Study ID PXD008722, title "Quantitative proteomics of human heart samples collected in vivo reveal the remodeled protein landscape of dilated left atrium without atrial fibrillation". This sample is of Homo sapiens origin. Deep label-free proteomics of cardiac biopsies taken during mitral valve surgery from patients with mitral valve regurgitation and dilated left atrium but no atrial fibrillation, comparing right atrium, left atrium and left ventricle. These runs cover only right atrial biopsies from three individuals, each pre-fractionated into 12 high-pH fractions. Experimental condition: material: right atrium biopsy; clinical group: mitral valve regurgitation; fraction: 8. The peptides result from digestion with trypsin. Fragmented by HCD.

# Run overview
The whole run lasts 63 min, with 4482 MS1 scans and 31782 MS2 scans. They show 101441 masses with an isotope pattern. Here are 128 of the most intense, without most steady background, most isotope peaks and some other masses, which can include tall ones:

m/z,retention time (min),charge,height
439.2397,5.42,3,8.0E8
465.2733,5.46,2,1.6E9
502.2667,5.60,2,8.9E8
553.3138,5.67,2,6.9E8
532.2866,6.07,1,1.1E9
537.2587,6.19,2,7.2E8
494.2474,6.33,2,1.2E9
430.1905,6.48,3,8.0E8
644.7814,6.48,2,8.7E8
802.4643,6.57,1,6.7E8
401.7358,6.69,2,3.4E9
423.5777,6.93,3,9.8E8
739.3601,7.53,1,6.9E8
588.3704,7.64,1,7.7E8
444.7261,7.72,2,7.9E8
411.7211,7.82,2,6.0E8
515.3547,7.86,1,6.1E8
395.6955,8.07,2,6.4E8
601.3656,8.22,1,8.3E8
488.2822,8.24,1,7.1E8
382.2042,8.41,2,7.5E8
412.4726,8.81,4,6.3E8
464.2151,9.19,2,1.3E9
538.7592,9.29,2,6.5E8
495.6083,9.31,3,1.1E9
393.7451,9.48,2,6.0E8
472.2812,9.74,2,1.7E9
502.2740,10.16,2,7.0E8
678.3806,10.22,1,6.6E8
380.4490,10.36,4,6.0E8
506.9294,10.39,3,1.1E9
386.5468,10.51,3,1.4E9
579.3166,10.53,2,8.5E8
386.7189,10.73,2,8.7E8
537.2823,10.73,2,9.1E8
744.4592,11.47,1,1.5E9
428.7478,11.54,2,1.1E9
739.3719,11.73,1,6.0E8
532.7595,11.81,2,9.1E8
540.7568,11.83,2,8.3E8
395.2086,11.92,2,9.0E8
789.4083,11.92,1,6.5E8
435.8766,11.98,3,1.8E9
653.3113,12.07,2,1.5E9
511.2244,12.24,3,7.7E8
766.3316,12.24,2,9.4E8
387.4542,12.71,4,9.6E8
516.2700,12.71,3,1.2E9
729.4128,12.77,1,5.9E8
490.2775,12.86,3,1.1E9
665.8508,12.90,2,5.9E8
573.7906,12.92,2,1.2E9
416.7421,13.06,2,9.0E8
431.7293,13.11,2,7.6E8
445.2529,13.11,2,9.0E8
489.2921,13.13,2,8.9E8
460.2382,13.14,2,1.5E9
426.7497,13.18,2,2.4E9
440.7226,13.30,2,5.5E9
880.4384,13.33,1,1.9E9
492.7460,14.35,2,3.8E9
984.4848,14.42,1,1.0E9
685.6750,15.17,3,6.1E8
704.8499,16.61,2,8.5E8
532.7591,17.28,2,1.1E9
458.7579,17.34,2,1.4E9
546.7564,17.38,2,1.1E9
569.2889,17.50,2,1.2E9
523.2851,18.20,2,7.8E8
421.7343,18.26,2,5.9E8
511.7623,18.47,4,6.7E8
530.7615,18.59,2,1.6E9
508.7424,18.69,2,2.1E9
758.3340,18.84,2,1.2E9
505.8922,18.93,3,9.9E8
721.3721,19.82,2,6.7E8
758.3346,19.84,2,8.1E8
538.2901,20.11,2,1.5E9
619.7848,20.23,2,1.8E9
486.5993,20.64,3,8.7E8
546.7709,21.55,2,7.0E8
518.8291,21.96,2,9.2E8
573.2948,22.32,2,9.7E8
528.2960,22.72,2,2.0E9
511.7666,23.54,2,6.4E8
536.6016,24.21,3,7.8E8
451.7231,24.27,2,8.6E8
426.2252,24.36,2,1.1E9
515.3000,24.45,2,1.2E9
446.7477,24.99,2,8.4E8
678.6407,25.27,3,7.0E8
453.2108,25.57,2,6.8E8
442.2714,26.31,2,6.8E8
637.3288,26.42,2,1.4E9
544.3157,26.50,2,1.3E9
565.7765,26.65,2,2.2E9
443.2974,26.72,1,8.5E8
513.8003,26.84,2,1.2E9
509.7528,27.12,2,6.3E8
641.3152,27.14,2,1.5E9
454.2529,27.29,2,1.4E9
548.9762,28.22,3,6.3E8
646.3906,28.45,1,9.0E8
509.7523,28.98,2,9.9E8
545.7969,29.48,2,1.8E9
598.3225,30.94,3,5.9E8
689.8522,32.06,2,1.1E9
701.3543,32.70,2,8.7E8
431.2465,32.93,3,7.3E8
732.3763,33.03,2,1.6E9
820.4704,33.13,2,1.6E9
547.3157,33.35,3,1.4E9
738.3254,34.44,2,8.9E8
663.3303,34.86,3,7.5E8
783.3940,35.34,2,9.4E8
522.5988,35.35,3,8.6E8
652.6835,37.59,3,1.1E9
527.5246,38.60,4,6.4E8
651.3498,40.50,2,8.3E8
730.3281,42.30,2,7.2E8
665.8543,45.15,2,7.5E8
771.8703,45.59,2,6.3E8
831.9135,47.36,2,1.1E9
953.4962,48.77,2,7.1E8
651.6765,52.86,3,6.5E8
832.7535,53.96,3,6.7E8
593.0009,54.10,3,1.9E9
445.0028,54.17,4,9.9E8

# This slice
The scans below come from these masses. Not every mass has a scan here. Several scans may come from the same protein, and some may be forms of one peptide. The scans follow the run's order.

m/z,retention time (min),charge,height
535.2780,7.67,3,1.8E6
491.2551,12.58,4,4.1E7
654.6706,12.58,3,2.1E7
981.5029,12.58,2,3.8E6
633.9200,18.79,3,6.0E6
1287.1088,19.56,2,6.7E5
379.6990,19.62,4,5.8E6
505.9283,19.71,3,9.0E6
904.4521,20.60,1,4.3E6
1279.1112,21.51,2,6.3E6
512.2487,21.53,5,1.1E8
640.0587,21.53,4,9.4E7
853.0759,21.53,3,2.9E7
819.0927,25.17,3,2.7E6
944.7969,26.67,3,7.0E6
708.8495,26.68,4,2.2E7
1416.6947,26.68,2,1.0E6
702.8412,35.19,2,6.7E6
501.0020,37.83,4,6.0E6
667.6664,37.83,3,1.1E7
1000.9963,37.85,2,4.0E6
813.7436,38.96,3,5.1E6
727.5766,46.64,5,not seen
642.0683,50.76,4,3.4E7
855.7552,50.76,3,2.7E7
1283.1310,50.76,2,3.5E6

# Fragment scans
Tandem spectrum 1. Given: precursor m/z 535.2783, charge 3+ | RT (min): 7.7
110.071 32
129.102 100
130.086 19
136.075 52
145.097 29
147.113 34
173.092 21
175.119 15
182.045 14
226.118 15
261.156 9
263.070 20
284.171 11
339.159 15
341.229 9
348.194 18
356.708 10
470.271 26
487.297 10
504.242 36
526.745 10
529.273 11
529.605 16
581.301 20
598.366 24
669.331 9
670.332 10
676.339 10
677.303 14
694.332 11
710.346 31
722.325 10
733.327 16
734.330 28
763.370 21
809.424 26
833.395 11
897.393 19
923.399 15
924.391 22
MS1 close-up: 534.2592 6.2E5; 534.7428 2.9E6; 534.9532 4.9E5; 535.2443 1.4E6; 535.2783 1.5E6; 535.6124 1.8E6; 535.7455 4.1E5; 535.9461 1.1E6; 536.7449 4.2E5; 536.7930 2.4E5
Rank 1: RALEKNESSFASHK
Est. probability: 98%
Source protein: Regulator of microtubule dynamics protein 1 (RMDN1, Q96DB5)
Fragment assignments:
Imm-H: 110.071
y1-18: 129.102
y1-17: 130.086
y1: 147.113
y2: 284.171
b3: 341.229
b6-17^2: 348.194
b6^2: 356.708
b4: 470.271
precursor-18^3: 529.273
precursor-17^3: 529.605
b5: 598.366
y6: 676.339
y7: 763.370

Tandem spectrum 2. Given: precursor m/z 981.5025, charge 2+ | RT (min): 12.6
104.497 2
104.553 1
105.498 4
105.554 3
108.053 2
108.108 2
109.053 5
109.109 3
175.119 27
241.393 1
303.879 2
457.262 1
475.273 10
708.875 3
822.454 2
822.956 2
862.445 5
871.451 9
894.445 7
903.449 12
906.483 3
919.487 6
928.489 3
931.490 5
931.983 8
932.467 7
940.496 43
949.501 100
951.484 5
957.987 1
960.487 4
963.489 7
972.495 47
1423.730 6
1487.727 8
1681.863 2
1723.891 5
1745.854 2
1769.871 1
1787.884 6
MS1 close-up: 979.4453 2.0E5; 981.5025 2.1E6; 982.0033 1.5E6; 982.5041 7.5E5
Rank 1: [+42.0106]-M[+15.9949]EVKPPPGRPQPDSGRR
Est. probability: 90%
Source protein: Heterogeneous nuclear ribonucleoprotein A3 (HNRNPA3, P51991)
Fragment assignments:
y1: 175.119
y4-18: 457.262
y4: 475.273
y13^2: 708.875
y15^2: 822.454
y15^2 iso1: 822.956
b8: 894.445
precursor-64^2: 949.501
precursor-18^2: 972.495
b13-64: 1423.730
b13: 1487.727
b16-64: 1723.891
b16-18: 1769.871
b16: 1787.884

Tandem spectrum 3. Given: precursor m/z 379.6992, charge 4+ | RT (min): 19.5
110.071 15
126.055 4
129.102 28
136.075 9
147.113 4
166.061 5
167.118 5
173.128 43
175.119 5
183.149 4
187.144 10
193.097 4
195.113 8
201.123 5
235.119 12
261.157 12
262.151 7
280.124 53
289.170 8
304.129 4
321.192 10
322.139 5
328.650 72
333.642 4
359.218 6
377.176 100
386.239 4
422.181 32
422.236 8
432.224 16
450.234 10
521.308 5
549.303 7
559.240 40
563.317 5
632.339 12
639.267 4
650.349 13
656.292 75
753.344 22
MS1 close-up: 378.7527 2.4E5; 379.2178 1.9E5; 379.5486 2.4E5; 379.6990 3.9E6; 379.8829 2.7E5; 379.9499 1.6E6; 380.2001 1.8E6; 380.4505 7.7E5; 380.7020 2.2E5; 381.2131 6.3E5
Rank 1: SIKGYTLPPHC[+57.0215]SR
Est. probability: 99%
Source protein: Creatine kinase M-type (CKM, P06732)
Fragment assignments:
Imm-H: 110.071
Imm-Y: 136.075
int PP-28: 167.118
a2: 173.128
y1: 175.119
int PP: 195.113
b2: 201.123
int PH: 235.119
y2: 262.151
y4^2: 280.124
int GYT-18: 304.129
int GYT: 322.139
y5^2: 328.650
y6^2: 377.176
b4: 386.239
y3: 422.181
b8-17^2: 422.236
int KGYT: 450.234
a5: 521.308
b5: 549.303
y4: 559.240
b6-18: 632.339
y5-17: 639.267
b6: 650.349
y5: 656.292
y6: 753.344

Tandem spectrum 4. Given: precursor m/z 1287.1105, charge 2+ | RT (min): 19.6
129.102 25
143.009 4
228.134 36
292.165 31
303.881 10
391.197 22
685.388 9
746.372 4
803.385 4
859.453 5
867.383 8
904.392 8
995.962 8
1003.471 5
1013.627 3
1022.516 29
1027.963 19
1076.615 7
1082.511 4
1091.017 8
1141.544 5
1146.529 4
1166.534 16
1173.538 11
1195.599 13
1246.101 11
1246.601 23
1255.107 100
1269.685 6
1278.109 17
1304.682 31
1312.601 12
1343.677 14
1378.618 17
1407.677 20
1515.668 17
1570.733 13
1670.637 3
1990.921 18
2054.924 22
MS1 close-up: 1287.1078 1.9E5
Rank 1: LNYKPEEEYPDLSKHNNHM[+15.9949]AK
Est. probability: 90%
Source protein: Creatine kinase M-type (CKM, P06732)
Fragment assignments:
y1-18: 129.102
b2: 228.134
b3: 391.197
y7-64: 803.385
y7: 867.383
y17-64^2: 995.962
b8: 1003.471
y17^2: 1027.963
y9: 1082.511
y19-64^2: 1141.544
b9: 1166.534
y19^2: 1173.538
y10: 1195.599
precursor-64^2: 1255.107
precursor-18^2: 1278.109
y12-64: 1343.677
b11: 1378.618
y12: 1407.677
y13: 1570.733
y17-64: 1990.921
y17: 2054.924

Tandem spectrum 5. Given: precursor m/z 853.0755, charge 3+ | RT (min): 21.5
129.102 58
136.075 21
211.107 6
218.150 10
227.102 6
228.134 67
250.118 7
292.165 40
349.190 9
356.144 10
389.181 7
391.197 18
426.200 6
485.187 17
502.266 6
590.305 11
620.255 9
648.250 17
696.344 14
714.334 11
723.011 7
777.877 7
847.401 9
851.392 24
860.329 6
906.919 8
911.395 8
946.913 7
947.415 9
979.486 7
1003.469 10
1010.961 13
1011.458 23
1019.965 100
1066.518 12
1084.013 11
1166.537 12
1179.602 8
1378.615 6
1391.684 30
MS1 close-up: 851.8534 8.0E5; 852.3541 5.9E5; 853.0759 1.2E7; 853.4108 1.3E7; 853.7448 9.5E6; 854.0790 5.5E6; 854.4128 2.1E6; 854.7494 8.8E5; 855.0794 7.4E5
Against scan 4, the neutral mass is about 16.00 Da lighter. The peaks in common include that scan's b2, b3, b8, b9 and b11. Shifted by that mass, divided by the ion's charge: that scan's y7 to 851.392, y9 to 1066.518, y10 to 1179.602, y12 to 1391.684, y17^2 to 1019.965.
Rank 1: LNYKPEEEYPDLSKHNNHMAK
Est. probability: 99%
Source protein: Creatine kinase M-type (CKM, P06732)
Fragment assignments:
y1-18: 129.102
Imm-Y: 136.075
b2-17: 211.107
y2: 218.150
int PE: 227.102
b2: 228.134
int YK: 292.165
y3: 349.190
int PEE: 356.144
b3: 391.197
y7^2: 426.200
int PEEE: 485.187
b4-17: 502.266
y10^2: 590.305
int PEEEY: 648.250
y12^2: 696.344
y6: 714.334
y18^3: 723.011
y13^2: 777.877
precursor-17^3: 847.401
y7: 851.392
y15^2: 906.919
y8: 979.486
b8: 1003.469
y17-18^2: 1010.961
y17-17^2: 1011.458
y17^2: 1019.965
y9: 1066.518
y18^2: 1084.013
b9: 1166.537
y10: 1179.602
b11: 1378.615
y12: 1391.684

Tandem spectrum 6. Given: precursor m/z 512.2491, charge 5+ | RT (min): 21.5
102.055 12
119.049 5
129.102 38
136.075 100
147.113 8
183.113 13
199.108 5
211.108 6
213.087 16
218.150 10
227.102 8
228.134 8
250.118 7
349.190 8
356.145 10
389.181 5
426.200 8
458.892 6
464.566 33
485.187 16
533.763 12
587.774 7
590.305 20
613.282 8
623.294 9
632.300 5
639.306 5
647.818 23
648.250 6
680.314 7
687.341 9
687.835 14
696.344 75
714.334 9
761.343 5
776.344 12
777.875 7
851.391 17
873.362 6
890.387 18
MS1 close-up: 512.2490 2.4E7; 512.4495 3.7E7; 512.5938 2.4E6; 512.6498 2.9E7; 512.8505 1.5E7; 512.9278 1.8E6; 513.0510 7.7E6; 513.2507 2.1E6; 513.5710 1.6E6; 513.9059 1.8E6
The same neutral mass as scan 5, at another charge and at about the same time. Recurring here: that scan's y2, y3, y6, y7, y7^2, y10^2, y12^2 and y13^2.
Rank 1: LNYKPEEEYPDLSKHNNHMAK
Est. probability: 99%
Source protein: Creatine kinase M-type (CKM, P06732)
Fragment assignments:
Imm-E: 102.055
y1-18: 129.102
Imm-Y: 136.075
y1: 147.113
int PE-28: 199.108
b2-17: 211.108
int PD: 213.087
y2: 218.150
int PE: 227.102
b2: 228.134
y3: 349.190
int PEE: 356.145
y7^2: 426.200
y12^3: 464.566
int PEEE: 485.187
y9^2: 533.763
y10^2: 590.305
b10-18^2: 623.294
b10^2: 632.300
y11-17^2: 639.306
y11^2: 647.818
int PEEEY: 648.250
y17^3: 680.314
y12-18^2: 687.341
y12-17^2: 687.835
y12^2: 696.344
y6: 714.334
y13^2: 777.875
y7: 851.391

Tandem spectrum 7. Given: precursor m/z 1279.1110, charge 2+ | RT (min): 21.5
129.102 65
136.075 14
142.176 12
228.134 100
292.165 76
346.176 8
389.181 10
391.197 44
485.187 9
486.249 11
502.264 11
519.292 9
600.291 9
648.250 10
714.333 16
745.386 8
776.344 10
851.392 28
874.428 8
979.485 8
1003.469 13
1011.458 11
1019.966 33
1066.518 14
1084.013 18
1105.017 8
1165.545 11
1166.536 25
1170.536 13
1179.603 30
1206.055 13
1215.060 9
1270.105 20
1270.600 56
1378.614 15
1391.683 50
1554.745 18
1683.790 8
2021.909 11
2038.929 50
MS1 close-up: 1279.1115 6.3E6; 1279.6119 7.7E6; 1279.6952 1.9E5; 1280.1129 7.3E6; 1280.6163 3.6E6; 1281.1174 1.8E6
Same neutral mass as scan 6, at another charge and at about the same time. Shared peaks include scan 6's b2, y6 and y7.
Rank 1: LNYKPEEEYPDLSKHNNHMAK
Est. probability: 99%
Source protein: Creatine kinase M-type (CKM, P06732)
Fragment assignments:
y1-18: 129.102
Imm-Y: 136.075
b2: 228.134
int YK: 292.165
b3: 391.197
int PEEE: 485.187
y4: 486.249
b4-17: 502.264
b4: 519.292
y5: 600.291
int PEEEY: 648.250
y6: 714.333
b6: 745.386
y7: 851.392
b7: 874.428
y8: 979.485
b8: 1003.469
y17-17^2: 1011.458
y17^2: 1019.966
y9: 1066.518
y18^2: 1084.013
b18^2: 1105.017
y19^2: 1165.545
b9: 1166.536
b19^2: 1170.536
y10: 1179.603
b20^2: 1206.055
precursor-18^2: 1270.105
precursor-17^2: 1270.600
b11: 1378.614
y12: 1391.683
y13: 1554.745
y14: 1683.790
y17-17: 2021.909
y17: 2038.929

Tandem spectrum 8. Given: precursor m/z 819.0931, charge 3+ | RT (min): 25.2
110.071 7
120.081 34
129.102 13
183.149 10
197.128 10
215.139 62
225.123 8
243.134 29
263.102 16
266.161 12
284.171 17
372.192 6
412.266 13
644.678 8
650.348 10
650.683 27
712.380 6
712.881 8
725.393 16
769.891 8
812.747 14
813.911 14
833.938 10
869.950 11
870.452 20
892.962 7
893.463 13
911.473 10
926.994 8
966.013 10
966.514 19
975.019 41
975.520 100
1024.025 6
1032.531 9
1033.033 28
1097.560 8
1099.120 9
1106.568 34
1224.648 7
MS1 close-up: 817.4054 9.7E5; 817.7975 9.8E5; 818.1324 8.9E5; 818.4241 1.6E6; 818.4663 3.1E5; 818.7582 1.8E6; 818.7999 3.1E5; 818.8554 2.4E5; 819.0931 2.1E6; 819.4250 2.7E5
Rank 1: ELFDPIISDRHGGYKPTDKHK as its M+2 isotope
Est. probability: 90%
Source protein: Creatine kinase M-type (CKM, P06732)
Fragment assignments:
Imm-H: 110.071
Imm-F: 120.081
y1-18: 129.102
a2: 215.139
b2-18: 225.123
b2: 243.134
int FD: 263.102
y2-18: 266.161
y2: 284.171
b3-18: 372.192
y3: 412.266
y12^2: 712.380
y12^2 iso1: 712.881
y6: 725.393
y13^2: 769.891
precursor-17^3: 812.747
y15^2: 869.950
y15^2 iso1: 870.452
y17-18^2: 966.013
y17-17^2: 966.514
y17^2: 975.019
y17^2 iso1: 975.520
y18-17^2: 1024.025
y18^2: 1032.531
y18^2 iso1: 1033.033
y19-17^2: 1097.560

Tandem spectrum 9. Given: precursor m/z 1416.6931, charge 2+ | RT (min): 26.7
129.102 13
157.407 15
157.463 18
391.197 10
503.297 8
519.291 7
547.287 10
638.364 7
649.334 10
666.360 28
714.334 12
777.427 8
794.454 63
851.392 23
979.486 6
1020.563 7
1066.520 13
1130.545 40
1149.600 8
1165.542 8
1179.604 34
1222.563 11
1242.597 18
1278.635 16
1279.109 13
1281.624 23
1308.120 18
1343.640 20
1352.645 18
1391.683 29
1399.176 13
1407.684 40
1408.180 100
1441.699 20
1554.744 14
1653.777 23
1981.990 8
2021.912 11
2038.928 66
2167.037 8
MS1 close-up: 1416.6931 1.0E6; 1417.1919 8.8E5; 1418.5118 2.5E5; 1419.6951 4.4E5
Relative to scan 6, this peptide measures about 275.16 Da heavier. Recurring here: that scan's y6 and y7. Shifted by that mass: that scan's b2 to 503.297 (b4 here).
Rank 1: FKLNYKPEEEYPDLSKHNNHMAK
Est. probability: 95%
Source protein: Creatine kinase M-type (CKM, P06732)
Fragment assignments:
y1-18: 129.102
int LNY: 391.197
b4: 503.297
int KLNY: 519.291
a5: 638.364
b5-17: 649.334
b5: 666.360
y6: 714.334
b6-17: 777.427
b6: 794.454
y7: 851.392
y8: 979.486
y9: 1066.520
b9: 1149.600
y19^2: 1165.542
y10: 1179.604
y20^2: 1222.563
b20^2: 1242.597
b10: 1278.635
y21^2: 1279.109
b21^2: 1308.120
b22^2: 1343.640
y12: 1391.683
precursor-18^2: 1407.684
precursor-17^2: 1408.180
b11: 1441.699
y13: 1554.744
b13: 1653.777
b16: 1981.990
y17-17: 2021.912
y17: 2038.928
y18: 2167.037

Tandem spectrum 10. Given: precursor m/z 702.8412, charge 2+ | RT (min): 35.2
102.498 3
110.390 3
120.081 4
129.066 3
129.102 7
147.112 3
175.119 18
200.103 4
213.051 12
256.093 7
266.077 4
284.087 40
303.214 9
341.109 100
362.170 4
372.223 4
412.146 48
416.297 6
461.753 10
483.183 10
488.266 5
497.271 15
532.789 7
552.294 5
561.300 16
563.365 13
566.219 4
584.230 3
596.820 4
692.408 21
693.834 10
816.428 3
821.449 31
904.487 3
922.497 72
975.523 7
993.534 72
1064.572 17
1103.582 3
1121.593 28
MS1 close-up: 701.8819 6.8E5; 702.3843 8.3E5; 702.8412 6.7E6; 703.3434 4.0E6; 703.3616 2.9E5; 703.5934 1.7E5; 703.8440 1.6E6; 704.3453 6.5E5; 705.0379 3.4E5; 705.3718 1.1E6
Rank 1: DN[-17.0265]AGAATEEFIKR
Est. probability: 75%
Lower-ranked matches: another sequence or form - 25%
Source protein: Fructose-bisphosphate aldolase C (ALDOC, P09972), if the peptide is right
Fragment assignments:
Imm-F: 120.081
int AG: 129.066
y1: 175.119
int AGA: 200.103
b2: 213.051
a3: 256.093
b3-18: 266.077
b3: 284.087
y2: 303.214
b4: 341.109
b5: 412.146
y3: 416.297
y7^2: 461.753
b6: 483.183
y8-18^2: 488.266
y8^2: 497.271
y9^2: 532.789
y10-18^2: 552.294
y10^2: 561.300
y4: 563.365
b7-18: 566.219
b7: 584.230
y11^2: 596.820
y5: 692.408
precursor-18^2: 693.834
y6: 821.449
y7-18: 904.487
y7: 922.497
y8-18: 975.523
y8: 993.534
y9: 1064.572
y10-18: 1103.582
y10: 1121.593

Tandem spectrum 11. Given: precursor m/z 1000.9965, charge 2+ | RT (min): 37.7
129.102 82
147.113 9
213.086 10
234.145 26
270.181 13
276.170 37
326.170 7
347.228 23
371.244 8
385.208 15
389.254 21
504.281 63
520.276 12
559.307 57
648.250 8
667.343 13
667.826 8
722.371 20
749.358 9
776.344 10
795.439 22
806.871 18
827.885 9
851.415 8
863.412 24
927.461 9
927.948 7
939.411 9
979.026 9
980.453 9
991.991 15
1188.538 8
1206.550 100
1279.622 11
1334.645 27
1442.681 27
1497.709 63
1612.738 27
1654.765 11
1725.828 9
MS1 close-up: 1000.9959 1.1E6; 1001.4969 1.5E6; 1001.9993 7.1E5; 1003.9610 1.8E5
Against scan 9, this peptide measures about 831.39 Da lighter. Moved by the same mass, divided by the ion's charge: scan 9's b22^2 to 927.948 (b15^2 here), y20^2 to 806.871 (y13^2 here), y21^2 to 863.412 (y14^2 here).
Rank 1: FKLN[+0.9840]YKPEEEYPDLSK
Est. probability: 99%
Source protein: Creatine kinase M-type (CKM, P06732)
Fragment assignments:
y1-18: 129.102
y1: 147.113
int PD: 213.086
y2: 234.145
b2: 276.170
int PDL: 326.170
y3: 347.228
b3-18: 371.244
b3: 389.254
b4: 504.281
int KLN[+0.9840]Y: 520.276
y5: 559.307
int PEEEY: 648.250
b5: 667.343
y11^2: 667.826
y6: 722.371
y12^2: 749.358
b6: 795.439
y13^2: 806.871
b13^2: 827.885
y7: 851.415
y14^2: 863.412
y15^2: 927.461
b15^2: 927.948
y8: 980.453
precursor-18^2: 991.991
y10-18: 1188.538
y10: 1206.550
b10: 1279.622
y11: 1334.645
b11: 1442.681
y12: 1497.709
y13: 1612.738
b13: 1654.765
y14: 1725.828

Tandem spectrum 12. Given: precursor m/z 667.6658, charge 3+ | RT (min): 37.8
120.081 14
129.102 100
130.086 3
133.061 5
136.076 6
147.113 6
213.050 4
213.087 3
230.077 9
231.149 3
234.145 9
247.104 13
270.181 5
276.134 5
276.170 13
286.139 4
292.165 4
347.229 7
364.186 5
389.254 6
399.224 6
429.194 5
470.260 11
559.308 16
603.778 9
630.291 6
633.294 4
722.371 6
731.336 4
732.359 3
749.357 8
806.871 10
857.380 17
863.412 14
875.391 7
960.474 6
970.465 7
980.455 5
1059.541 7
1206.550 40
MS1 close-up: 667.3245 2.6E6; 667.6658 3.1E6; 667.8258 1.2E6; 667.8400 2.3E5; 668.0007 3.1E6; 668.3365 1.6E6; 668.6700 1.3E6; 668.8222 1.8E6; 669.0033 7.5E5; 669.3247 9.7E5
The same neutral mass as scan 11, at another charge and at about the same time. Recurring here: that scan's y3, y5, y6, y8, y10, y12^2, y13^2 and y14^2.
Rank 1: FKLN[+0.9840]YKPEEEYPDLSK
Est. probability: 99%
Source protein: Creatine kinase M-type (CKM, P06732)
Fragment assignments:
Imm-F: 120.081
y1-18: 129.102
y1-17: 130.086
Imm-Y: 136.076
y1: 147.113
int PD: 213.087
y2: 234.145
b2: 276.170
int YK: 292.165
y3: 347.229
b3: 389.254
y5: 559.308
y10^2: 603.778
y6: 722.371
y12^2: 749.357
y13^2: 806.871
y14^2: 863.412
y8: 980.455
y10: 1206.550

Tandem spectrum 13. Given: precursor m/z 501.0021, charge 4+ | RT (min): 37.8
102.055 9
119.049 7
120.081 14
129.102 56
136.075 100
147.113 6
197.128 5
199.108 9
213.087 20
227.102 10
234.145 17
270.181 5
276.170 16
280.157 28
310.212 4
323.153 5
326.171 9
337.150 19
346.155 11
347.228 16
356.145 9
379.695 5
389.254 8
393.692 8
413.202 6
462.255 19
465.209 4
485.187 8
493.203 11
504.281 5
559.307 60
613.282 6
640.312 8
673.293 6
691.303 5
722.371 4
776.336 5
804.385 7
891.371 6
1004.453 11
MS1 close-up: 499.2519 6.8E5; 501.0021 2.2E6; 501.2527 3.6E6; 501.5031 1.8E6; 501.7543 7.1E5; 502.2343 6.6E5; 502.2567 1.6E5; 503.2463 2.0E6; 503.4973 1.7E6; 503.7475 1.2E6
The same neutral mass as scan 11, in a different charge state and at about the same time. Recurring here: that scan's b2, b3, b4, y1, y2, y3, y5 and y6.
Rank 1: FKLN[+0.9840]YKPEEEYPDLSK
Est. probability: 98%
Source protein: Creatine kinase M-type (CKM, P06732)
Fragment assignments:
Imm-E: 102.055
Imm-F: 120.081
y1-18: 129.102
Imm-Y: 136.075
y1: 147.113
int PE-28: 199.108
int PD: 213.087
int PE: 227.102
y2: 234.145
b2: 276.170
y5^2: 280.157
int PDL: 326.171
y3: 347.228
int PEE: 356.145
b3: 389.254
int PDLS: 413.202
y4: 462.255
int PEEE: 485.187
b4: 504.281
y5: 559.307
b10^2: 640.312
y6: 722.371

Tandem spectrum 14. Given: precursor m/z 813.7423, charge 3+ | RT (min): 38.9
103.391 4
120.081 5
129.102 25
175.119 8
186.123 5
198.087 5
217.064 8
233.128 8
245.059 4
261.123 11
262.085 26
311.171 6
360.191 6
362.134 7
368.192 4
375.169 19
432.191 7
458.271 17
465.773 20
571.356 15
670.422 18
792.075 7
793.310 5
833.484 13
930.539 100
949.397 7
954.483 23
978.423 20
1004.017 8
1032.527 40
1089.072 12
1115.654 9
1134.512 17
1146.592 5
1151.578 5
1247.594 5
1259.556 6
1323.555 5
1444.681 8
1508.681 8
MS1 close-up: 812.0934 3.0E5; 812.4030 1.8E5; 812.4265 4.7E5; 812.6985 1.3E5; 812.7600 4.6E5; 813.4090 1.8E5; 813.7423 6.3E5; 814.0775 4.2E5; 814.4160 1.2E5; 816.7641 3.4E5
Rank 1: not identified

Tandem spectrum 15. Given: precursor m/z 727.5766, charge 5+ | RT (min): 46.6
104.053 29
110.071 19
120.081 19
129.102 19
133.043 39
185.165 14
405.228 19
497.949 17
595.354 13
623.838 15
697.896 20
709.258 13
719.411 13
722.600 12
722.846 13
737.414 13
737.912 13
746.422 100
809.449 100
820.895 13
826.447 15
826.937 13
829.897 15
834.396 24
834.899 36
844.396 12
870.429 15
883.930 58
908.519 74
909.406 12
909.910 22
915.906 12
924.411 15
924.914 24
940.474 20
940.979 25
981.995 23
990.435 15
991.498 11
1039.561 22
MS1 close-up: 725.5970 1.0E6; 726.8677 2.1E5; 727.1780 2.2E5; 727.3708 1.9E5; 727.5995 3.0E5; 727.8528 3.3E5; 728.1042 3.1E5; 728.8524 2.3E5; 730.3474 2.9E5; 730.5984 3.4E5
Rank 1: KAGHPFMWNQHLGYVLTC[+57.0215]PSNLGTGLRGGVHVK as its M+2 isotope
Est. probability: 60%
Lower-ranked matches: another sequence or form - 40%
Source protein: Creatine kinase M-type (CKM, P06732), if the peptide is right
Fragment assignments:
Imm-M: 104.053
Imm-H: 110.071
b3-18^2: 120.081
y1-18: 129.102
Imm-C(cam): 133.043
y15^3: 497.949
y14^2: 697.896
y15-18^2: 737.414
y15-17^2: 737.912
y15^2: 746.422
b14^2: 834.396
b14^2 iso1: 834.899
b23^3: 870.429
b15^2: 883.930
b16^2: 940.474
b16^2 iso1: 940.979
b17-18^2: 981.995

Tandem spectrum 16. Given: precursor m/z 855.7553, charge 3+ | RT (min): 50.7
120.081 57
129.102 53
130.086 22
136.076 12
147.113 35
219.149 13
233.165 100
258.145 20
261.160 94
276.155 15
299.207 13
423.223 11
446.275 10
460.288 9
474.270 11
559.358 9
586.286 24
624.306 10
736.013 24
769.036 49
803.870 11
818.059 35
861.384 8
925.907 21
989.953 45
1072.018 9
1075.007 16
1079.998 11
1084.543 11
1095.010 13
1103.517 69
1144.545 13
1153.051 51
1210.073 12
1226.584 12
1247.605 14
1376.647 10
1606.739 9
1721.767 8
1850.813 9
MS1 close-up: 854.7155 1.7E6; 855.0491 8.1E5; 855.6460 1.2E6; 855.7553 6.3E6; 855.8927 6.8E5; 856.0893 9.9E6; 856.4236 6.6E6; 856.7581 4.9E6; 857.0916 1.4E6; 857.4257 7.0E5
Rank 1: IFVGGIKEDTEEYNLRDYFEK
Est. probability: 99%
Source protein: Heterogeneous nuclear ribonucleoprotein A3 (HNRNPA3, P51991)
Fragment assignments:
Imm-F: 120.081
y1-18: 129.102
y1-17: 130.086
Imm-Y: 136.076
y1: 147.113
a2: 233.165
y2-18: 258.145
b2: 261.160
y2: 276.155
int GIK: 299.207
y3: 423.223
a5: 446.275
b5: 474.270
y4: 586.286
y9^2: 624.306
y18^3: 736.013
y19^3: 769.036
y12^2: 803.870
y20^3: 818.059
y13^2: 861.384
y14^2: 925.907
y15^2: 989.953
b18^2: 1072.018
y17^2: 1075.007
y8: 1084.543
y18-17^2: 1095.010
y18^2: 1103.517
y19-17^2: 1144.545
y19^2: 1153.051
b20^2: 1210.073
y20^2: 1226.584
y9: 1247.605
y10: 1376.647
y12: 1606.739
y13: 1721.767
y14: 1850.813

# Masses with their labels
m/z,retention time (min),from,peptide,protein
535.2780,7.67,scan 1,RALEKNESSFASHK,RMDN1
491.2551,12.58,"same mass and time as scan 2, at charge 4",[+42.0106]-M[+15.9949]EVKPPPGRPQPDSGRR,HNRNPA3
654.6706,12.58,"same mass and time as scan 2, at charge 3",[+42.0106]-M[+15.9949]EVKPPPGRPQPDSGRR,HNRNPA3
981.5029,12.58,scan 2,[+42.0106]-M[+15.9949]EVKPPPGRPQPDSGRR,HNRNPA3
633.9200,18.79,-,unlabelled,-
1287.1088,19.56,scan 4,LNYKPEEEYPDLSKHNNHM[+15.9949]AK,CKM
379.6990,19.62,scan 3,SIKGYTLPPHC[+57.0215]SR,CKM
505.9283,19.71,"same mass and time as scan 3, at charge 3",SIKGYTLPPHC[+57.0215]SR,CKM
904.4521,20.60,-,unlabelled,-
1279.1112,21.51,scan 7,LNYKPEEEYPDLSKHNNHMAK,CKM
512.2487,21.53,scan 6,LNYKPEEEYPDLSKHNNHMAK,CKM
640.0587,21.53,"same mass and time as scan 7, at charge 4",LNYKPEEEYPDLSKHNNHMAK,CKM
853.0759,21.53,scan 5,LNYKPEEEYPDLSKHNNHMAK,CKM
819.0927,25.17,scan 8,ELFDPIISDRHGGYKPTDKHK as its M+2 isotope,CKM
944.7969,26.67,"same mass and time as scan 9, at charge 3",FKLNYKPEEEYPDLSKHNNHMAK,CKM
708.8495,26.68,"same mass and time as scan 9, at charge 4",FKLNYKPEEEYPDLSKHNNHMAK,CKM
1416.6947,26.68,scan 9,FKLNYKPEEEYPDLSKHNNHMAK,CKM
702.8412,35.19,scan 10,DN[-17.0265]AGAATEEFIKR (uncertain),"ALDOC, if the peptide is right"
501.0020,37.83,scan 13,FKLN[+0.9840]YKPEEEYPDLSK,CKM
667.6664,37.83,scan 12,FKLN[+0.9840]YKPEEEYPDLSK,CKM
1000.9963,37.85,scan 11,FKLN[+0.9840]YKPEEEYPDLSK,CKM
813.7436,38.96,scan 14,unlabelled,-
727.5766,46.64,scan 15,KAGHPFMWNQHLGYVLTC[+57.0215]PSNLGTGLRGGVHVK as its M+2 isotope (uncertain),"CKM, if the peptide is right"
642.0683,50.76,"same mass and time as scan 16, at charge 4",IFVGGIKEDTEEYNLRDYFEK,HNRNPA3
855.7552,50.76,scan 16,IFVGGIKEDTEEYNLRDYFEK,HNRNPA3
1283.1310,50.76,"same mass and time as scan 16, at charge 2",IFVGGIKEDTEEYNLRDYFEK,HNRNPA3

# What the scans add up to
- Scans 2 and 16: 2 peptides of Heterogeneous nuclear ribonucleoprotein A3 (HNRNPA3, P51991). These scans cover residues 1-17 and 128-148 of its 378 residues.
- Scans 3, 4, 5, 6, 7, 8, 9, 11, 12 and 13: 5 peptides of Creatine kinase M-type (CKM, P06732). These scans cover residues 10-32, 87-107 and 136-148 of its 381 residues. Scan 15 may belong here too.